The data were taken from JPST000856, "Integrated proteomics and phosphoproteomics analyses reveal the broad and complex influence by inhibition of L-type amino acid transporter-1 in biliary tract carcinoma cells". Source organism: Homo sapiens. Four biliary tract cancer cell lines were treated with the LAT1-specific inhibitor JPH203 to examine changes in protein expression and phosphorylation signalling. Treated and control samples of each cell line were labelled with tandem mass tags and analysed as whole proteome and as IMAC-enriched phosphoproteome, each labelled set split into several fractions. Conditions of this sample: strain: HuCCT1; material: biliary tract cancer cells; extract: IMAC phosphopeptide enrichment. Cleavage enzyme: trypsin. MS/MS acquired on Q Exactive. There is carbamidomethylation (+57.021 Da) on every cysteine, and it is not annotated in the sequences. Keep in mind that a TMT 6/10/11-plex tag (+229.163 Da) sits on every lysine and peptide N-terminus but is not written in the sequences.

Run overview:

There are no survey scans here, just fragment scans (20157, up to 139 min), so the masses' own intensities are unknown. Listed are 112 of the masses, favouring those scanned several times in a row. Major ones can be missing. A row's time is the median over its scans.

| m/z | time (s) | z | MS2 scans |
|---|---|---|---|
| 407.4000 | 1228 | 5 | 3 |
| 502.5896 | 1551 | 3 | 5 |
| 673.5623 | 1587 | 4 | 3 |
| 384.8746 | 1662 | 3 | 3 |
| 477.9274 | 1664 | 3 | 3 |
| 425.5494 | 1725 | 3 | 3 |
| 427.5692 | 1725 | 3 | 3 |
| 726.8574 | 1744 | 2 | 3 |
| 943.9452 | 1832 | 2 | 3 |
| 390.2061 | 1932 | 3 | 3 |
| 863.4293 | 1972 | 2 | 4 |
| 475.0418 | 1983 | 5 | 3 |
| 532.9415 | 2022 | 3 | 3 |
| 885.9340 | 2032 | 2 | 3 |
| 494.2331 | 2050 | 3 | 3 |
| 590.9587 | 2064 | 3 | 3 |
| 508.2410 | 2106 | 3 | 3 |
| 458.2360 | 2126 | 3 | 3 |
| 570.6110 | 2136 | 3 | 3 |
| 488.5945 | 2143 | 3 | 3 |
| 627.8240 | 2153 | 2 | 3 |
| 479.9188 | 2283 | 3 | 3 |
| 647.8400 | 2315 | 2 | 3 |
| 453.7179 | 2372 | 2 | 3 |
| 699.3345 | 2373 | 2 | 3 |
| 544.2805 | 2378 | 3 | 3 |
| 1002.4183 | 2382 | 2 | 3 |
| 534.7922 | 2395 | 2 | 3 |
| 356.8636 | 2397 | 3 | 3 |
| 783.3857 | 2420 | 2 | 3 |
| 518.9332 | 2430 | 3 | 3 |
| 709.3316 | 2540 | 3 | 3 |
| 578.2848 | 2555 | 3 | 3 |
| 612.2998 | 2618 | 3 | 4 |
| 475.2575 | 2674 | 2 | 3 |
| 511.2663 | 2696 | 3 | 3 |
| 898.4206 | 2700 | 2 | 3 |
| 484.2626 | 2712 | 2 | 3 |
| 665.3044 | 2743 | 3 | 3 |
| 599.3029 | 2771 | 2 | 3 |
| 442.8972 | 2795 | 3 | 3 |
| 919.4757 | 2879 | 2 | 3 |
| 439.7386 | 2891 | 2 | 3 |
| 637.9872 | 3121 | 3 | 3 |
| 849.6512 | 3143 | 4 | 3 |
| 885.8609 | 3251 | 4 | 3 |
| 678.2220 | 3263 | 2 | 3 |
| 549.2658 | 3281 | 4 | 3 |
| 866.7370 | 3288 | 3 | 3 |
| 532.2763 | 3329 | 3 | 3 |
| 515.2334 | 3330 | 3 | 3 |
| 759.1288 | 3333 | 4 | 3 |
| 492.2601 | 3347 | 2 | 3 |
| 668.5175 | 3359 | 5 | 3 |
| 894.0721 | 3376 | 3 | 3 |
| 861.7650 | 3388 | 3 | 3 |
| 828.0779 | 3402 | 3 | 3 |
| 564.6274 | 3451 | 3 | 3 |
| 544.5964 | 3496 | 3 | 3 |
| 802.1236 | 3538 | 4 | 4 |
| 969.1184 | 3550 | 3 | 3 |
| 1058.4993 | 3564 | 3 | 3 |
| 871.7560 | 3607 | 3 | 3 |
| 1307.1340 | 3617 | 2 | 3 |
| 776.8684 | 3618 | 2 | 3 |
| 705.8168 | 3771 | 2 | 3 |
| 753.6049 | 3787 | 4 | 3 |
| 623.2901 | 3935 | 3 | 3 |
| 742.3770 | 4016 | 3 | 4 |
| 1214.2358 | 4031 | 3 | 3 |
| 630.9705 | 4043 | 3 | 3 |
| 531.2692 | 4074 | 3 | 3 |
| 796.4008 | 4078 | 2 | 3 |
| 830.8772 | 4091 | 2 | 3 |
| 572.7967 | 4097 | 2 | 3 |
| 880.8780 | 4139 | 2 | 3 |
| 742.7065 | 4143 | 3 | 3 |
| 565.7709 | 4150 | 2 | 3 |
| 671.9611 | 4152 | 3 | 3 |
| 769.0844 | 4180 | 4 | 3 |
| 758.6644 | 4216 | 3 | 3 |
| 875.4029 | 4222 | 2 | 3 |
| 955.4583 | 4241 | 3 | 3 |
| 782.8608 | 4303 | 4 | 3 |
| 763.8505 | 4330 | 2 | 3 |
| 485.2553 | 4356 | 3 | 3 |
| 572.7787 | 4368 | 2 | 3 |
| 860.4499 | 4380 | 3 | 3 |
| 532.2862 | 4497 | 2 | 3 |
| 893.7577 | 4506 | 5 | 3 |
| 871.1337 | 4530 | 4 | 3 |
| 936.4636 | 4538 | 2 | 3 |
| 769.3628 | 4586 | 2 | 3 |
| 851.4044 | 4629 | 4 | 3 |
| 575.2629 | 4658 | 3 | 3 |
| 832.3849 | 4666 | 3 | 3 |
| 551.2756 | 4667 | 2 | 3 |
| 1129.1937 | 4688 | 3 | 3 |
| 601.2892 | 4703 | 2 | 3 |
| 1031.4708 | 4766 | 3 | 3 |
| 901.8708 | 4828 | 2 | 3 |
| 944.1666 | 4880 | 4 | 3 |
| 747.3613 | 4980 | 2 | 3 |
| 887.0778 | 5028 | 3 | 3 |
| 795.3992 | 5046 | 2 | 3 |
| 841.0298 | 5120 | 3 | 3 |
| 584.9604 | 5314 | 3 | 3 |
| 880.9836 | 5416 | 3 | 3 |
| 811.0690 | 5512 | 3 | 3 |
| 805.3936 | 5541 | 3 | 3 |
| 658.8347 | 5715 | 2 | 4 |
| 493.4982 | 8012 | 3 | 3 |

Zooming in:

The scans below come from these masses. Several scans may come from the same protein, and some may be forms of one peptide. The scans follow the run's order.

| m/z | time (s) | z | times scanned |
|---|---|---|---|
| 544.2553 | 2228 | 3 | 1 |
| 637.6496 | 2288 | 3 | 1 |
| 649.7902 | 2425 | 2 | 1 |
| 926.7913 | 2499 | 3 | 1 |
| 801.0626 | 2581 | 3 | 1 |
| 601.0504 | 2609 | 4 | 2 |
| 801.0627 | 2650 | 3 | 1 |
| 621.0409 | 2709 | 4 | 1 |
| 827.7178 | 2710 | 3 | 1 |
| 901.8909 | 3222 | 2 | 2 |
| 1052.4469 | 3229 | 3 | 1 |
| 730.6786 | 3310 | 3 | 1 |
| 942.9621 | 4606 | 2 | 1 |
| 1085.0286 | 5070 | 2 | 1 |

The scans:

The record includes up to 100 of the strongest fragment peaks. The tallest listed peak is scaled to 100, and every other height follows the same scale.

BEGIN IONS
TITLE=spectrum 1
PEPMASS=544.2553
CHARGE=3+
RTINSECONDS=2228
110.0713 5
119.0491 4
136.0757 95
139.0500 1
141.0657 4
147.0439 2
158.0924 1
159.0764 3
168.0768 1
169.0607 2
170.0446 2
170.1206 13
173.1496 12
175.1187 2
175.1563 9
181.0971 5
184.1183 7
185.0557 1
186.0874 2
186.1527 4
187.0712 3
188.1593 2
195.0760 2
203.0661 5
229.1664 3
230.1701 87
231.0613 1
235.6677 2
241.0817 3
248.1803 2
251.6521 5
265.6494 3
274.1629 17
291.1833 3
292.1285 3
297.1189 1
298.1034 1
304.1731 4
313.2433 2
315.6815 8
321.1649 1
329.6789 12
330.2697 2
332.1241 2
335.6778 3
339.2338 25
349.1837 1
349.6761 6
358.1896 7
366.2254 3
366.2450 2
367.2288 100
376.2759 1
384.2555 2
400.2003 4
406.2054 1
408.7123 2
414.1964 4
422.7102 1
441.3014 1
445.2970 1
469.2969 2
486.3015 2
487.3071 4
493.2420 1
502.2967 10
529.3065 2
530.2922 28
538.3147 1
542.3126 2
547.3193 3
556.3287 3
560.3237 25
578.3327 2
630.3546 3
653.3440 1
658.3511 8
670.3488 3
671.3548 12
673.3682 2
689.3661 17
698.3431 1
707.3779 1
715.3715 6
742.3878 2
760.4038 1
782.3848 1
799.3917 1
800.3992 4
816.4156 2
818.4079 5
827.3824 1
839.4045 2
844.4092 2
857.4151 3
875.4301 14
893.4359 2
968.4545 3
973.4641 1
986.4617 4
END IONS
Peptide: HYQGEEKS[+79.9663]D
ID confidence: confident
From: General transcription factor IIF subunit 2 (GTF2F2, P13984)
Marked peaks: H immonium = 110.07, Y immonium = 136.08, QG-CO internal = 158.09, GE-CO internal = 159.08, GE-H2O internal = 169.06, b1++ = 184.12, QG internal = 186.09, GE internal = 187.07, y2-H3PO4 = 203.07, whole tag = 230.17, b2++ = 265.65, YQ internal = 292.13, b3-NH3++ = 321.16, b3++ = 329.68, a1 = 339.23, b4-H2O++ = 349.18, b4-NH3++ = 349.68, b4++ = 358.19, b1 = 367.23, b5-NH3++ = 414.20, b5++ = 422.71, EK-H2O internal = 469.30, EK internal = 487.31, a2 = 502.30, b2 = 530.29, y3-H3PO4 = 560.32, a3 = 630.35, b3 = 658.35, GEEK internal = 673.37, y4-H3PO4 = 689.37, b4-NH3 = 698.34, b4 = 715.37, a5 = 816.42, y5-H3PO4 = 818.41, b5-NH3 = 827.38, b5 = 844.41, y6-H3PO4 = 875.43, b6 = 973.46

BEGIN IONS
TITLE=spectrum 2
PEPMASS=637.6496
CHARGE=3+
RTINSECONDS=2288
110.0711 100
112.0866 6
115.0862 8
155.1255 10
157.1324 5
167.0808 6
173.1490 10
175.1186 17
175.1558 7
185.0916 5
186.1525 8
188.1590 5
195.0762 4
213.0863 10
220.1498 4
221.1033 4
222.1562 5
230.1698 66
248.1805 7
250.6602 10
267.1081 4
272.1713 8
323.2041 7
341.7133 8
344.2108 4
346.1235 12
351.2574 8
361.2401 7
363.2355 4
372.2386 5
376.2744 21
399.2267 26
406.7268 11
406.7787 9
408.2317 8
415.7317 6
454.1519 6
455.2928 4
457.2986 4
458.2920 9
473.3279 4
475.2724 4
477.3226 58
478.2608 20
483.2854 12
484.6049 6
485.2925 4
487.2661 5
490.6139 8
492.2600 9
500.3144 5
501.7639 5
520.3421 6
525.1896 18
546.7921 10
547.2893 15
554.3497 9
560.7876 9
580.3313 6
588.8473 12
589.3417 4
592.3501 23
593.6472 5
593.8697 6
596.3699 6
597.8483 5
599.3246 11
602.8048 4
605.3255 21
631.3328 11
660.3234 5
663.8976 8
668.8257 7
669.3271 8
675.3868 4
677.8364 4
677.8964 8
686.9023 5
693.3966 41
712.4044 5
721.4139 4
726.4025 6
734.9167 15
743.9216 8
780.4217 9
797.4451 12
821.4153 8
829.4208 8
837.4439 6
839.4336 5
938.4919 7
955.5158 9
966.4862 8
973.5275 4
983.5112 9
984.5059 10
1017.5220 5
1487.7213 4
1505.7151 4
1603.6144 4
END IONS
Peptide: NRLS[+79.9663]DGEHTDTK
ID confidence: confident
From: Rhotekin-2 (RTKN2, Q8IZC4)
Marked peaks: H immonium = 110.07, R-NH3 immonium = 112.09, whole tag = 230.17, b2++ = 250.66, b4-H3PO4++ = 341.71, b1 = 344.21, y1 = 376.27, b5-H3PO4++ = 399.23, y5-H2O++ = 406.73, y5++ = 415.73, y2 = 477.32, b2-NH3 = 483.29, b7-H3PO4++ = 492.26, b2 = 500.31, b8-H3PO4++ = 560.79, y3 = 592.35, b3-NH3 = 596.37, b10-H3PO4++ = 668.83, b10-H3PO4++ 13C = 669.33, y4-H2O = 675.39, y4 = 693.40, b5-H3PO4 = 797.45, b7-H3PO4 = 983.51, b7-H3PO4 13C = 984.51

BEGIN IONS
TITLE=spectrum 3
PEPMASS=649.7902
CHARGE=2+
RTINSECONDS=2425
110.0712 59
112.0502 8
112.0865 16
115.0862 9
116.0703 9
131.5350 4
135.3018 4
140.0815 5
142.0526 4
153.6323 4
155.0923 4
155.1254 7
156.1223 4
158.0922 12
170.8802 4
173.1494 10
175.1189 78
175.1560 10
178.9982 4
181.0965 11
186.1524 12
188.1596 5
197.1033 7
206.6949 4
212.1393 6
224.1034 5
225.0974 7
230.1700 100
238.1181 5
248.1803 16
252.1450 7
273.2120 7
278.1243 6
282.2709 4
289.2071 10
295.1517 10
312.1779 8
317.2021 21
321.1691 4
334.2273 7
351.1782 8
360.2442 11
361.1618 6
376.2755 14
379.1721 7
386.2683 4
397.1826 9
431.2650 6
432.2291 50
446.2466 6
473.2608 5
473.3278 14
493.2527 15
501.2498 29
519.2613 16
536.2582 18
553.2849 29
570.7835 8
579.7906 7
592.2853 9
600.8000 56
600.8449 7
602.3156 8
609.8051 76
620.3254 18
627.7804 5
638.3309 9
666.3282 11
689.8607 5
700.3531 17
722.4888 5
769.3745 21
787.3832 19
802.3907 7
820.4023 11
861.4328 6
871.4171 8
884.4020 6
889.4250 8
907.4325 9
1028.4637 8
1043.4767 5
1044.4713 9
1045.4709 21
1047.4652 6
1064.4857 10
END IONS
Peptide: SDS[+79.9663]FPGSHR
ID confidence: confident
From: Rho guanine nucleotide exchange factor 5 (ARHGEF5, Q12774)
Marked peaks: H immonium = 110.07, R-NH3 immonium = 112.09, y1-NH3 = 158.09, y1 = 175.12, whole tag = 230.17, a1 = 289.21, y2-NH3 = 295.15, y2 = 312.18, b1 = 317.20, PGSH internal = 379.17, b2 = 432.23, b3-H3PO4 = 501.25, y5-NH3 = 536.26, y5 = 553.28, parent-H3PO4++ = 600.80, y6 = 700.35, y7-H3PO4 = 769.37, b6-H3PO4 = 802.39, y8-H3PO4 = 884.40, b7-H3PO4 = 889.43

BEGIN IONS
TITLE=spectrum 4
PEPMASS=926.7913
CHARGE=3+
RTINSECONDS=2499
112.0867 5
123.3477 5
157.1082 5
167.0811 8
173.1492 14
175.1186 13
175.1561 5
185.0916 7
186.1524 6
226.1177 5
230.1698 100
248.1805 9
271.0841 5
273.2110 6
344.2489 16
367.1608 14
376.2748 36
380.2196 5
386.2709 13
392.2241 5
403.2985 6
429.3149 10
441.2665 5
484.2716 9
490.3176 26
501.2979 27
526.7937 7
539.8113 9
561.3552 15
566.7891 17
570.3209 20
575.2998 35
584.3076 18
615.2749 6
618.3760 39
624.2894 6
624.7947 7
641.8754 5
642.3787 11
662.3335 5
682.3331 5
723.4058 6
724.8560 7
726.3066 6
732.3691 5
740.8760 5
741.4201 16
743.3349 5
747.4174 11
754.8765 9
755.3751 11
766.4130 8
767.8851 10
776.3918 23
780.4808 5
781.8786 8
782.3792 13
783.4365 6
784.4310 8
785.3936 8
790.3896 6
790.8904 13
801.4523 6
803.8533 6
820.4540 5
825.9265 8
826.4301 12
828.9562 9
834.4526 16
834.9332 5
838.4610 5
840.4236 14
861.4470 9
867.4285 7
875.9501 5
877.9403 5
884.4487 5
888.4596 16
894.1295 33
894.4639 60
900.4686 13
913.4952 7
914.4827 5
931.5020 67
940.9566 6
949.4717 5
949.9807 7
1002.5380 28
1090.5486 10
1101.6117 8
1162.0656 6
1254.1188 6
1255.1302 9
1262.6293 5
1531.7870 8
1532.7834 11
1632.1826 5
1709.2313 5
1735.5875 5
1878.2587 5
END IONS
Peptide: RDSGRPPGDSS[+79.9663]GQAVAPSEGANK
ID confidence: possible
Alternatives: RDS[+79.9663]GRPPGDSSGQAVAPSEGANK (unlikely); RDSGRPPGDS[+79.9663]SGQAVAPSEGANK (unlikely)
From: Rho guanine nucleotide exchange factor 5 (ARHGEF5, Q12774)
Marked peaks, assuming the first: R-NH3 immonium = 112.09, whole tag = 230.17, PPGD internal = 367.16, y1 = 376.27, b1 = 386.27, b5-H2O++ = 392.22, b2-NH3 = 484.27, y2 = 490.32, b2 = 501.30, b8++ = 526.79, y3 = 561.36, b3-H2O = 570.32, b9-H2O++ = 575.30, b9++ = 584.31, y4 = 618.38, b11-H3PO4++ = 662.33, y5 = 747.42, b13-H3PO4++ = 754.88, b13-H3PO4++ 13C = 755.38, b5-H2O = 783.44, b5-NH3 = 784.43, b14-H3PO4++ = 790.39, b5 = 801.45, b13++ = 803.85, y6 = 834.45, parent-H3PO4+++ = 894.13, parent-H3PO4+++ 13C = 894.46, y7-H2O = 913.50, y7-NH3 = 914.48, y7 = 931.50, y8 = 1002.54, y21-H3PO4++ = 1090.55, y9 = 1101.61

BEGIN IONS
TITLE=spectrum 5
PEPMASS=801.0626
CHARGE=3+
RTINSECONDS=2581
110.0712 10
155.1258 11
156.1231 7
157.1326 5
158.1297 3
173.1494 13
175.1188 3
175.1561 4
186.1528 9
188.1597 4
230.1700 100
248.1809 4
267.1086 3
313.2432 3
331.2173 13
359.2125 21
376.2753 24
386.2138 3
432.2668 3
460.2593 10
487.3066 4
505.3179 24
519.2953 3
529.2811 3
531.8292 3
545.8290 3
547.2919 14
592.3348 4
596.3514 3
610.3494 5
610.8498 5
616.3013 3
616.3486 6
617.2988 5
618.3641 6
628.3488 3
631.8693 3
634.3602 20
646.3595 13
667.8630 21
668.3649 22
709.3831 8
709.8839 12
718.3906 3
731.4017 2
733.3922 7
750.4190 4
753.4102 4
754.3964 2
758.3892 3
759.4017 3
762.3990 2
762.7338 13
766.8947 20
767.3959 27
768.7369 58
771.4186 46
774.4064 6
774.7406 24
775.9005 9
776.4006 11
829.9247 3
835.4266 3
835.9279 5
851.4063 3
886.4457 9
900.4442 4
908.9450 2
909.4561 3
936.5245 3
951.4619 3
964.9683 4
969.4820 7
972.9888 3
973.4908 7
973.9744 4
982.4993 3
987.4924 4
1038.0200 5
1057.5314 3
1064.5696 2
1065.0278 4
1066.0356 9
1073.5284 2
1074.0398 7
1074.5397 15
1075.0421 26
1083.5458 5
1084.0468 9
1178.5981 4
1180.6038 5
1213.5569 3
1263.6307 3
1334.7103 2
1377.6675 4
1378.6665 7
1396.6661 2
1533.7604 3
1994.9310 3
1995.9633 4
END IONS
Peptide: ETSVSKEDT[+79.9663]DHEEK
ID confidence: confident
From: PC4 and SFRS1-interacting protein (PSIP1, O75475)
Marked peaks: H immonium = 110.07, whole tag = 230.17, a1 = 331.22, b1 = 359.21, y1 = 376.28, y4++ = 386.21, a2 = 432.27, b2 = 460.26, y2-H2O = 487.31, y2 = 505.32, a3 = 519.30, b3-H2O = 529.28, b6++ = 545.83, b3 = 547.29, b7++ = 610.35, b7++ 13C = 610.85, y3-H2O = 616.35, a4 = 618.36, b4-H2O = 628.35, y3 = 634.36, b4 = 646.36, b8++ = 667.86, b8++ 13C = 668.36, b9-H3PO4++ = 709.38, b9-H3PO4++ 13C = 709.88, b5 = 733.39, y4-H2O = 753.41, y4-NH3 = 754.40, b10-H3PO4++ = 766.89, b10-H3PO4++ 13C = 767.40, y4 = 771.42, b11-H3PO4++ = 835.43, b11-H3PO4++ 13C = 835.93, y5 = 886.45, y6-H3PO4 = 969.48, y8-H3PO4 = 1213.56, b8 = 1334.71

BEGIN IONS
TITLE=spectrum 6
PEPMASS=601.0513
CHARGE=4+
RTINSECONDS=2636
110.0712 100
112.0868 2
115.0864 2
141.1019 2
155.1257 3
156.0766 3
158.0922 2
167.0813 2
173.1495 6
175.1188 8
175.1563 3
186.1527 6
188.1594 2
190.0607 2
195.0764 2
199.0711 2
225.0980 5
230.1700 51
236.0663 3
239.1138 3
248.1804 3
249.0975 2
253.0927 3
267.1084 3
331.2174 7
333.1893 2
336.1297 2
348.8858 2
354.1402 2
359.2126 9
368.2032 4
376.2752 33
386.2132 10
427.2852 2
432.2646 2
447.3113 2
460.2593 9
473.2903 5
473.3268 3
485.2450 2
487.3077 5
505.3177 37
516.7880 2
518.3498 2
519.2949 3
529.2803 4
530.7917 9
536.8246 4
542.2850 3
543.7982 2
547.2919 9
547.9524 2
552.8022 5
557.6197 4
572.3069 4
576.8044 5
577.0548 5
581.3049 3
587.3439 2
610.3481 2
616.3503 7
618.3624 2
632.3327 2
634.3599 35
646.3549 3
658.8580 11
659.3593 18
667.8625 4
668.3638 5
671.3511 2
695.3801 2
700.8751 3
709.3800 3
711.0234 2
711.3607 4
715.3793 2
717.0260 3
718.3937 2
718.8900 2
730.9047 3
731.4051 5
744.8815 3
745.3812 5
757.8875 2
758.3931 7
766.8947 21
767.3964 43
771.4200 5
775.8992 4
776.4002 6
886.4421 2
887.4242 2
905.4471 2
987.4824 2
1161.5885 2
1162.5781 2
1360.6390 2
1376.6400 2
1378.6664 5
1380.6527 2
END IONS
Same neutral mass as scan 5, in a different charge state. A modification may sit on another residue here, which would move the fragments between the two sites. Recurring here: that scan's b3, b4, y1, y2, y3, y4, y4++ and y5.
Peptide: ETSVS[+79.9663]KEDTDHEEK
ID confidence: likely
Alternatives: ETSVSKEDT[+79.9663]DHEEK (unlikely)
From: PC4 and SFRS1-interacting protein (PSIP1, O75475)
Marked peaks, assuming the first: H immonium = 110.07, DH-CO internal = 225.10, whole tag = 230.17, HE-CO internal = 239.11, HE-H2O internal = 249.10, DH internal = 253.09, HE internal = 267.11, a1 = 331.22, TDH-H2O internal = 336.13, TDH internal = 354.14, b1 = 359.21, y1 = 376.28, y4++ = 386.21, a2 = 432.26, b2 = 460.26, y6-H2O++ = 485.25, y2-H2O = 487.31, y2 = 505.32, a3 = 519.29, b3-H2O = 529.28, b6-H3PO4++ = 536.82, b3 = 547.29, b6-H2O++ = 576.80, y3-H2O = 616.35, a4 = 618.36, y3 = 634.36, b4 = 646.35, b8-H3PO4++ = 658.86, b9-H3PO4++ = 709.38, SVS[+79.9663]K internal = 711.36, b5-H3PO4 = 715.38, b10-H3PO4++ = 766.89, y4 = 771.42, y5 = 886.44

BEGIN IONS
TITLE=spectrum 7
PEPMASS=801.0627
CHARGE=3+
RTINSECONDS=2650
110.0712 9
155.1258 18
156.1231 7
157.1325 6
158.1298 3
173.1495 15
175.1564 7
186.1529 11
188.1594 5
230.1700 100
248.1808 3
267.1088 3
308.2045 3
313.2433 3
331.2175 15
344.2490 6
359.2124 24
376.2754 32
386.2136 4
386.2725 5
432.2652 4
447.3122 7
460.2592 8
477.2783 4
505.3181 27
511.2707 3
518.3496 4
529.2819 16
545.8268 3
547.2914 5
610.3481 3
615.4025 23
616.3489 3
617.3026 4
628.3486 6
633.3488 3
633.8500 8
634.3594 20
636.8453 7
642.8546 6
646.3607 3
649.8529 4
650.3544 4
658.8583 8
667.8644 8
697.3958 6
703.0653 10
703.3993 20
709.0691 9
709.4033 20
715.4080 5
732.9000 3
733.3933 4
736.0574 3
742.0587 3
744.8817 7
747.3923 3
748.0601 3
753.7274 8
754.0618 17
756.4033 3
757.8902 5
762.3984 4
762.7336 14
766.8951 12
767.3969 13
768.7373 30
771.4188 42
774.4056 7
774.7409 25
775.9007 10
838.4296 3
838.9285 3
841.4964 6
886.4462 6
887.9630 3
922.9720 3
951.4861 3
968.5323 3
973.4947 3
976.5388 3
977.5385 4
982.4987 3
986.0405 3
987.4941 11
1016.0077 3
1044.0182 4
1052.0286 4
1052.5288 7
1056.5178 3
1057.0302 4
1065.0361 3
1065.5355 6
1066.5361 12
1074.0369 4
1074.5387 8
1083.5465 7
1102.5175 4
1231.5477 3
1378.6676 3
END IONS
The same precursor as scan 5. A modification may sit on another residue here, which would move the fragments between the two sites. Shared peaks include that scan's b3, b4, y1, y2, y3, y4, y4++ and y5.
Peptide: ETSVS[+79.9663]KEDTDHEEK
ID confidence: likely
Alternatives: ETS[+79.9663]VSKEDTDHEEK (unlikely)
From: PC4 and SFRS1-interacting protein (PSIP1, O75475)
Marked peaks, assuming the first: H immonium = 110.07, whole tag = 230.17, a1 = 331.22, b1 = 359.21, y1 = 376.28, y4++ = 386.21, a2 = 432.27, b2 = 460.26, y2 = 505.32, b3-H2O = 529.28, b3 = 547.29, y3-H2O = 616.35, b4-H2O = 628.35, y3 = 634.36, b4 = 646.36, b8-H3PO4++ = 658.86, b10-H3PO4++ = 766.90, b10-H3PO4++ 13C = 767.40, y4 = 771.42, y5 = 886.45, y6 = 987.49, y7 = 1102.52

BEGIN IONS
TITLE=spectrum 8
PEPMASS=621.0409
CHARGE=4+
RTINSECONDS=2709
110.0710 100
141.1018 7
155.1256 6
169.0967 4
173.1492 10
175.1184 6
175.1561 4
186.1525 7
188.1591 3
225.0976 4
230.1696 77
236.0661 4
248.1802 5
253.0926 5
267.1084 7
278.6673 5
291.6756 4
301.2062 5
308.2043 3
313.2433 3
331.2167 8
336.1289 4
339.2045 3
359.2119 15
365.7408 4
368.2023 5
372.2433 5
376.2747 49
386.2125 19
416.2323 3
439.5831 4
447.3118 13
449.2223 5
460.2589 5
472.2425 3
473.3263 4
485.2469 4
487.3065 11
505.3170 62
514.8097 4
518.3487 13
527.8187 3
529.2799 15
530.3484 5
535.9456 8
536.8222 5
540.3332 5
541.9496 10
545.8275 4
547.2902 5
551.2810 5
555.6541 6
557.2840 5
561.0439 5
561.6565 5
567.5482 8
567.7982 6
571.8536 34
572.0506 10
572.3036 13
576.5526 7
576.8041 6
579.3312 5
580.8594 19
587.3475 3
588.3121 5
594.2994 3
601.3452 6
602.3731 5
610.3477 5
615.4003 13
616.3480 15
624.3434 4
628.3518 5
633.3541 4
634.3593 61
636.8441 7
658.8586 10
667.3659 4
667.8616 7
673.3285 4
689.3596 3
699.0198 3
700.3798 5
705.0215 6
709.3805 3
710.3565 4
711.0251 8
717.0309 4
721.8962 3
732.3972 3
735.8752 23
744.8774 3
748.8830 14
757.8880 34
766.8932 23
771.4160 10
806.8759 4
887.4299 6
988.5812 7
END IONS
Against scan 5, this peptide measures about 79.97 Da heavier. The peaks in common include that scan's b1, b2, b3, y1, y2, y3, y4 and y4++.
Peptide: ETSVS[+79.9663]KEDT[+79.9663]DHEEK
ID confidence: likely
Alternatives: ETS[+79.9663]VSKEDT[+79.9663]DHEEK (unlikely)
From: PC4 and SFRS1-interacting protein (PSIP1, O75475)
Marked peaks, assuming the first: H immonium = 110.07, DH-CO internal = 225.10, whole tag = 230.17, DH internal = 253.09, HE internal = 267.11, a1 = 331.22, b1 = 359.21, y1 = 376.27, y4++ = 386.21, b2 = 460.26, y6-H3PO4++ = 485.25, y2-H2O = 487.31, y2 = 505.32, b3-H2O = 529.28, b6-H3PO4++ = 536.82, b3 = 547.29, b6-H2O++ = 576.80, b7-H3PO4++ = 601.35, y3-H2O = 616.35, b4-H2O = 628.35, y3 = 634.36, b8-H3PO4++ = 658.86, y4 = 771.42, b10-H3PO4++ = 806.88

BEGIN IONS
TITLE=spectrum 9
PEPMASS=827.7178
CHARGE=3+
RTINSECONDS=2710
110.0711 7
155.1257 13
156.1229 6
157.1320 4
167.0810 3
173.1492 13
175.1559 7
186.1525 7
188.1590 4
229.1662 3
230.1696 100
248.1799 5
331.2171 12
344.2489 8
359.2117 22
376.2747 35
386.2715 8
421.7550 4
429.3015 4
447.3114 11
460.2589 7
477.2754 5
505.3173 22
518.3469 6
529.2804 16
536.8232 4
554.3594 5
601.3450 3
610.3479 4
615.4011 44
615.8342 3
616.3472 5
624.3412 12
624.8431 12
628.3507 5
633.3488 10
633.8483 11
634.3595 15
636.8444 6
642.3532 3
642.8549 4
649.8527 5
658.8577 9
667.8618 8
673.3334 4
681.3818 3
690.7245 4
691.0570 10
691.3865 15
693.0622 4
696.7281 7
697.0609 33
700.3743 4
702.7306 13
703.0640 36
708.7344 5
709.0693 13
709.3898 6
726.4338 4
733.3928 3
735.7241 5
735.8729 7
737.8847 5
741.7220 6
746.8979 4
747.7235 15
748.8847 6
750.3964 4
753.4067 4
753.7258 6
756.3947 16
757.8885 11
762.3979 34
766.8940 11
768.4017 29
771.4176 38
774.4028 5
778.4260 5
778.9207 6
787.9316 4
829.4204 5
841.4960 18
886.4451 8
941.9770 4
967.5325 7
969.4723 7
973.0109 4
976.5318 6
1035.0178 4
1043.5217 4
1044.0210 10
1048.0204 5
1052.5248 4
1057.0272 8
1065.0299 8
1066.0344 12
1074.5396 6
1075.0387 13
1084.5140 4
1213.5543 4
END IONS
Compared with scan 5, the neutral mass is about 79.97 Da heavier. Shared peaks include scan 5's b1, b2, y1, y2, y3, y4 and y5.
Peptide: ETS[+79.9663]VSKEDT[+79.9663]DHEEK
ID confidence: probable
From: PC4 and SFRS1-interacting protein (PSIP1, O75475)
Marked peaks: H immonium = 110.07, whole tag = 230.17, a1 = 331.22, b1 = 359.21, y1 = 376.27, b2 = 460.26, y2 = 505.32, b3-H3PO4 = 529.28, b6-H3PO4++ = 536.82, b7-H3PO4++ = 601.35, y3-H2O = 616.35, b4-H3PO4 = 628.35, y3 = 634.36, b8-H3PO4++ = 658.86, y4-H2O = 753.41, y4 = 771.42, y10-H3PO4++ = 829.42, y5 = 886.45, y6-H3PO4 = 969.47, y7-H3PO4 = 1084.51, y8-H3PO4 = 1213.55

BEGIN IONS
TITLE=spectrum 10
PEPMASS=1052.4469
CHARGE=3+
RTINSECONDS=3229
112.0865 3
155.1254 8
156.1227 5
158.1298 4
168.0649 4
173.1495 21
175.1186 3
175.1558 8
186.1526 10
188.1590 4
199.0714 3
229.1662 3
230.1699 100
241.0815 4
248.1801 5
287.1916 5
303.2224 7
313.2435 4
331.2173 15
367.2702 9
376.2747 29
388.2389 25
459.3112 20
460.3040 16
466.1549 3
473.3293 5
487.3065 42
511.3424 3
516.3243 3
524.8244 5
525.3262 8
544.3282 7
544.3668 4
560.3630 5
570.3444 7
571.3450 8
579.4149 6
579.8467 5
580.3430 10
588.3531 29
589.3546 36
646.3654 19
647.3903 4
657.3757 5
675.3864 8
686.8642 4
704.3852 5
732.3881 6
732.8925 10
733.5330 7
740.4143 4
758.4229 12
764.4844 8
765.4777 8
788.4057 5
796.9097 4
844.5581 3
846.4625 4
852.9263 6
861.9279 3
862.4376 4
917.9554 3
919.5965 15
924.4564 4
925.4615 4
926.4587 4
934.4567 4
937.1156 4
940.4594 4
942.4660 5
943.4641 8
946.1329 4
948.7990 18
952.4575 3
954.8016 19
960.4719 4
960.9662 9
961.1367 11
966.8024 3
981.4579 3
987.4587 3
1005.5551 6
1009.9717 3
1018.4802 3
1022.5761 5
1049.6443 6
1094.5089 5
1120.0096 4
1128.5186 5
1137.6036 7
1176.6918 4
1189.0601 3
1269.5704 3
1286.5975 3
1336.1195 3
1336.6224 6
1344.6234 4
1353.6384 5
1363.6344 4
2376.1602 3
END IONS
Peptide: TGVTST[+79.9663]S[+79.9663]DS[+79.9663]EEEGDDQEGEKK
ID confidence: probable
From: PC4 and SFRS1-interacting protein (PSIP1, O75475)
Marked peaks: whole tag = 230.17, a1 = 303.22, b1 = 331.22, y2++ = 367.27, y1 = 376.27, b2 = 388.24, a3 = 459.31, y4++ = 460.30, b3 = 487.31, y5++ = 524.82, GEK internal = 544.33, a4 = 560.36, b4-H2O = 570.34, y6-H2O++ = 579.85, y6-NH3++ = 580.34, b4 = 588.35, y7++ = 646.37, a5 = 647.39, b5-H2O = 657.38, b5 = 675.39, y9++ = 732.39, y9++ 13C = 732.89, y2 = 733.53, b6-H3PO4 = 758.42, y10++ = 796.91, y3-H2O = 844.56, y11-NH3++ = 852.93, y4 = 919.60, y13-H3PO4++ = 960.47, y13-H3PO4++ 13C = 960.97, y6 = 1176.69

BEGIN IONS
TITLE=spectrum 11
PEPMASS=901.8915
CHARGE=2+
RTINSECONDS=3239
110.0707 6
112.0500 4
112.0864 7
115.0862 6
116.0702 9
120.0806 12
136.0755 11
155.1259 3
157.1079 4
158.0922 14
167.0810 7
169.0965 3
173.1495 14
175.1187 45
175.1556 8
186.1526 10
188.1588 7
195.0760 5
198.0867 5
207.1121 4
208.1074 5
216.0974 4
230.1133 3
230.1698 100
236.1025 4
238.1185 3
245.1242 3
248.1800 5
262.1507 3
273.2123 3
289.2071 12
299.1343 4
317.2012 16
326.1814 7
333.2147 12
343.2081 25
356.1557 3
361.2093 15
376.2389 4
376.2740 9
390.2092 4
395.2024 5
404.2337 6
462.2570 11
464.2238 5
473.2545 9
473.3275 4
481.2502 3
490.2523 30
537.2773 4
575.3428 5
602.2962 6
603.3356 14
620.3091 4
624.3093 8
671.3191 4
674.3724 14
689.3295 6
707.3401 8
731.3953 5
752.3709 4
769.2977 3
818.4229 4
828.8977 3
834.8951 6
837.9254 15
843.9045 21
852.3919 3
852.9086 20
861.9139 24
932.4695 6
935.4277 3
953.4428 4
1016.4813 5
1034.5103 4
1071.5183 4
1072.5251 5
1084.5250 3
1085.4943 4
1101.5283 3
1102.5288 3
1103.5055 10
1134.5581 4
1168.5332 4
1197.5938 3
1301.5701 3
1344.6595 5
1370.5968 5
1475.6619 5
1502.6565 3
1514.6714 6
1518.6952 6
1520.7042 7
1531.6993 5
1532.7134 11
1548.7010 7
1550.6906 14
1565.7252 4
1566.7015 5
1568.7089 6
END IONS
Peptide: SSS[+79.9663]ESYTQSFQSR
ID confidence: possible
Alternatives: SSSES[+79.9663]YTQSFQSR (unlikely); SSSESYT[+79.9663]QSFQSR (unlikely)
From: Phosphatidylinositol 4-kinase type 2-alpha (PI4K2A, Q9BTU6)
Marked peaks, assuming the first: R-NH3 immonium = 112.09, F immonium = 120.08, Y immonium = 136.08, y1-H2O = 157.11, y1-NH3 = 158.09, y1 = 175.12, whole tag = 230.17, y2-NH3 = 245.12, y2 = 262.15, a1 = 289.21, b1 = 317.20, a2 = 376.24, y3 = 390.21, b2 = 404.23, b3-H3PO4 = 473.25, y4 = 537.28, b4-H3PO4 = 602.30, y5 = 624.31, b5-H3PO4 = 689.33, y6 = 752.37, b5-H2O = 769.30, b6-H3PO4 = 852.39, parent-H3PO4++ = 852.91, b7-H3PO4 = 953.44, y8 = 1016.48, y9-H2O = 1085.49, y9 = 1103.51, b9-H3PO4 = 1168.53, y11-H3PO4 = 1301.57

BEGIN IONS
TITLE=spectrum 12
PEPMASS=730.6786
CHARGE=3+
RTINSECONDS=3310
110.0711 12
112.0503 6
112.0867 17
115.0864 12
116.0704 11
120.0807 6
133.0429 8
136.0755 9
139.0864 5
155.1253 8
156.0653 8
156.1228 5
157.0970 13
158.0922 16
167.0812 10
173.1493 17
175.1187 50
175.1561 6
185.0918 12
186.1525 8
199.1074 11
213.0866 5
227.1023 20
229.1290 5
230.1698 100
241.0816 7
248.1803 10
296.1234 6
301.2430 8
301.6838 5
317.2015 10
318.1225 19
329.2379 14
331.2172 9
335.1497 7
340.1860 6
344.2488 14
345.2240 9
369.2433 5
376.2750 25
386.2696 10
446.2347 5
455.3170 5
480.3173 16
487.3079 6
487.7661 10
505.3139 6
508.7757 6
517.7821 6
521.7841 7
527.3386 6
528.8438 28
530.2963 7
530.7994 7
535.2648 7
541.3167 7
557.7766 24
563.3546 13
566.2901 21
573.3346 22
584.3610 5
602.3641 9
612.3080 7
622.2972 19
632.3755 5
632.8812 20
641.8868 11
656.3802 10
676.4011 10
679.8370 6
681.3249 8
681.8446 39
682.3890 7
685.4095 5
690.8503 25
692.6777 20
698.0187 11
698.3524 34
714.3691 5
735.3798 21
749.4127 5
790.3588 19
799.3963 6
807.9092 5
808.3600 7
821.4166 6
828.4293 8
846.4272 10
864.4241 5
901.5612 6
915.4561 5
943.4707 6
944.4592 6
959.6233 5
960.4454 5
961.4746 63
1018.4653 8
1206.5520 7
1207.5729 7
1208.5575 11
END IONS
Peptide: RFS[+79.9663]EERDPELSTVCR
ID confidence: confident
From: tRNA-uridine aminocarboxypropyltransferase 2 (DTWD2, Q8NBA8)
Marked peaks: R-NH3 immonium = 112.09, F immonium = 120.08, C(cam) immonium = 133.04, y1-NH3 = 158.09, y1 = 175.12, whole tag = 230.17, b3-H3PO4++ = 301.68, y2-NH3 = 318.12, y2 = 335.15, PEL internal = 340.19, b1 = 386.27, b6-H3PO4++ = 508.78, y4 = 535.26, b7-H3PO4++ = 566.29, b3-H3PO4 = 602.36, y5 = 622.30, y11++ = 681.32, parent-H3PO4+++ = 698.02, y6 = 735.38, y7 = 864.42, y8-H2O = 943.47, y8 = 961.47

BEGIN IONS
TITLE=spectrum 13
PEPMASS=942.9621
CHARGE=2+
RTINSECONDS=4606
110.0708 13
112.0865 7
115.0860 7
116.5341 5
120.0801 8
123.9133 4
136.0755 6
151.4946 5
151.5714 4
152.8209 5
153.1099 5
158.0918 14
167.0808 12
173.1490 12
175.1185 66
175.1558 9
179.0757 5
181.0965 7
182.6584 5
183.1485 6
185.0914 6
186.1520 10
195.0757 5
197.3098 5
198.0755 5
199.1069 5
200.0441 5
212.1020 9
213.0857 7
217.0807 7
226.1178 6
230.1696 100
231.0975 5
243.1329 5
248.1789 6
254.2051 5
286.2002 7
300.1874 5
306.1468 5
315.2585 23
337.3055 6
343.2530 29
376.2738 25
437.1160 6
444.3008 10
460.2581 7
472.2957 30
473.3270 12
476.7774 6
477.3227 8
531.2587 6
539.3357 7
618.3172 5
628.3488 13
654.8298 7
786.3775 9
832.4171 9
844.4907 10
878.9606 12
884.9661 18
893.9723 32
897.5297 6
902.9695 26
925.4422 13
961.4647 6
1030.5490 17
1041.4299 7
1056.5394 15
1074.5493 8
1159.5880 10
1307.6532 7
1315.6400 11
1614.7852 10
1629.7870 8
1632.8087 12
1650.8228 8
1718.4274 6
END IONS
Peptide: LESS[+79.9663]EGEIIQTVDR
ID confidence: likely
Alternatives: LES[+79.9663]SEGEIIQTVDR (unlikely)
From: Protein SCAF11 (SCAF11, Q99590)
Marked peaks, assuming the first: R-NH3 immonium = 112.09, y1-NH3 = 158.09, y1 = 175.12, whole tag = 230.17, a1 = 315.26, b1 = 343.25, a2 = 444.30, b2 = 472.30, y5 = 618.32, b4-H3PO4 = 628.35, y7 = 844.49, parent-H3PO4++ = 893.97, y9 = 1030.55, b7 = 1041.43, b8-H3PO4 = 1056.54, y10 = 1159.59, y12-H3PO4 = 1315.64

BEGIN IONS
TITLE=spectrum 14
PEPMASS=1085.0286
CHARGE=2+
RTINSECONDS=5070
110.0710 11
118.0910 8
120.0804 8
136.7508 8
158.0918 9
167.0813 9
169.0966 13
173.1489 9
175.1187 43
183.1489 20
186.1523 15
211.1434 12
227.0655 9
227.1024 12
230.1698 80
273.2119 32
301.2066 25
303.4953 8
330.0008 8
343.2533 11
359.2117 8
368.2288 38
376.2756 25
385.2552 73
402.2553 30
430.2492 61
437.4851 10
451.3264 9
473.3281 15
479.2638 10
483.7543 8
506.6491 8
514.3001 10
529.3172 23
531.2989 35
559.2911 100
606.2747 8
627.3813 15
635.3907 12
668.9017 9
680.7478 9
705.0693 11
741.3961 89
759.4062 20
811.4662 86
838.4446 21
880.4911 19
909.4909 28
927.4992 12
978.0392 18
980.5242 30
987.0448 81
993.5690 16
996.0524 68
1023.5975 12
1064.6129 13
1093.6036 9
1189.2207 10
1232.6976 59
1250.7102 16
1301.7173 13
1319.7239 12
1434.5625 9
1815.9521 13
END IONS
Peptide: AEELS[+79.9663]PAALS[+79.9663]PSLEPIR
ID confidence: confident
From: Rho guanine nucleotide exchange factor 5 (ARHGEF5, Q12774)
Marked peaks: y1-NH3 = 158.09, PA internal = 169.10, y1 = 175.12, PI-CO internal = 183.15, PI internal = 211.14, EP internal = 227.10, whole tag = 230.17, a1 = 273.21, b1 = 301.21, y3-NH3 = 368.23, y3 = 385.26, a2 = 402.26, b2 = 430.25, y4 = 514.30, a3 = 531.30, b3 = 559.29, y5 = 627.38, b5-H3PO4 = 741.40, y7 = 811.47, b6-H3PO4 = 838.44, y8-H3PO4 = 880.49, b7-H3PO4 = 909.49, b8-H3PO4 = 980.52, y9-H3PO4 = 993.57, y10-H3PO4 = 1064.61, b9-H3PO4 = 1093.60, y12-H3PO4 = 1232.70

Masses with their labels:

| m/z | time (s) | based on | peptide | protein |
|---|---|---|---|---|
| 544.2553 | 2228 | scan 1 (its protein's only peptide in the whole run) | HYQGEEKS[+79.9663]D | GTF2F2 (rests on one peptide) |
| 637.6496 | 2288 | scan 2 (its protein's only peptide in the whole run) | NRLS[+79.9663]DGEHTDTK | RTKN2 (rests on one peptide) |
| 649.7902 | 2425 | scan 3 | SDS[+79.9663]FPGSHR | ARHGEF5 |
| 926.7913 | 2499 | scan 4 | RDSGRPPGDSS[+79.9663]GQAVAPSEGANK (site uncertain) | ARHGEF5 |
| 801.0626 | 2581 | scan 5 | ETSVSKEDT[+79.9663]DHEEK | PSIP1 |
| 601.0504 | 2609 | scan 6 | ETSVS[+79.9663]KEDTDHEEK (site uncertain) | PSIP1 |
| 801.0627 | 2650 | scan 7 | ETSVS[+79.9663]KEDTDHEEK (site uncertain) | PSIP1 |
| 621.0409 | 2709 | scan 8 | ETSVS[+79.9663]KEDT[+79.9663]DHEEK (site uncertain) | PSIP1 |
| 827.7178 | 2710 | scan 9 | ETS[+79.9663]VSKEDT[+79.9663]DHEEK | PSIP1 |
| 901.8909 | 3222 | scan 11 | SSS[+79.9663]ESYTQSFQSR (site uncertain) | PI4K2A |
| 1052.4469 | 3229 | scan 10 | TGVTST[+79.9663]S[+79.9663]DS[+79.9663]EEEGDDQEGEKK | PSIP1 |
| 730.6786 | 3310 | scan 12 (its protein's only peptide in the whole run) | RFS[+79.9663]EERDPELSTVCR | DTWD2 (rests on one peptide) |
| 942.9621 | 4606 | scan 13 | LESS[+79.9663]EGEIIQTVDR (site uncertain) | SCAF11 |
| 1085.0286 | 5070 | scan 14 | AEELS[+79.9663]PAALS[+79.9663]PSLEPIR | ARHGEF5 |

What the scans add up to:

- Scans 3, 4 and 14: 3 peptides of Rho guanine nucleotide exchange factor 5 (ARHGEF5, Q12774). These scans cover residues 441-457, 604-612 and 1009-1031 of its 1597 residues.
- Scans 5, 6, 7, 8, 9 and 10: 2 peptides of PC4 and SFRS1-interacting protein (PSIP1, O75475). These scans cover residues 114-127 and 267-287 of its 530 residues.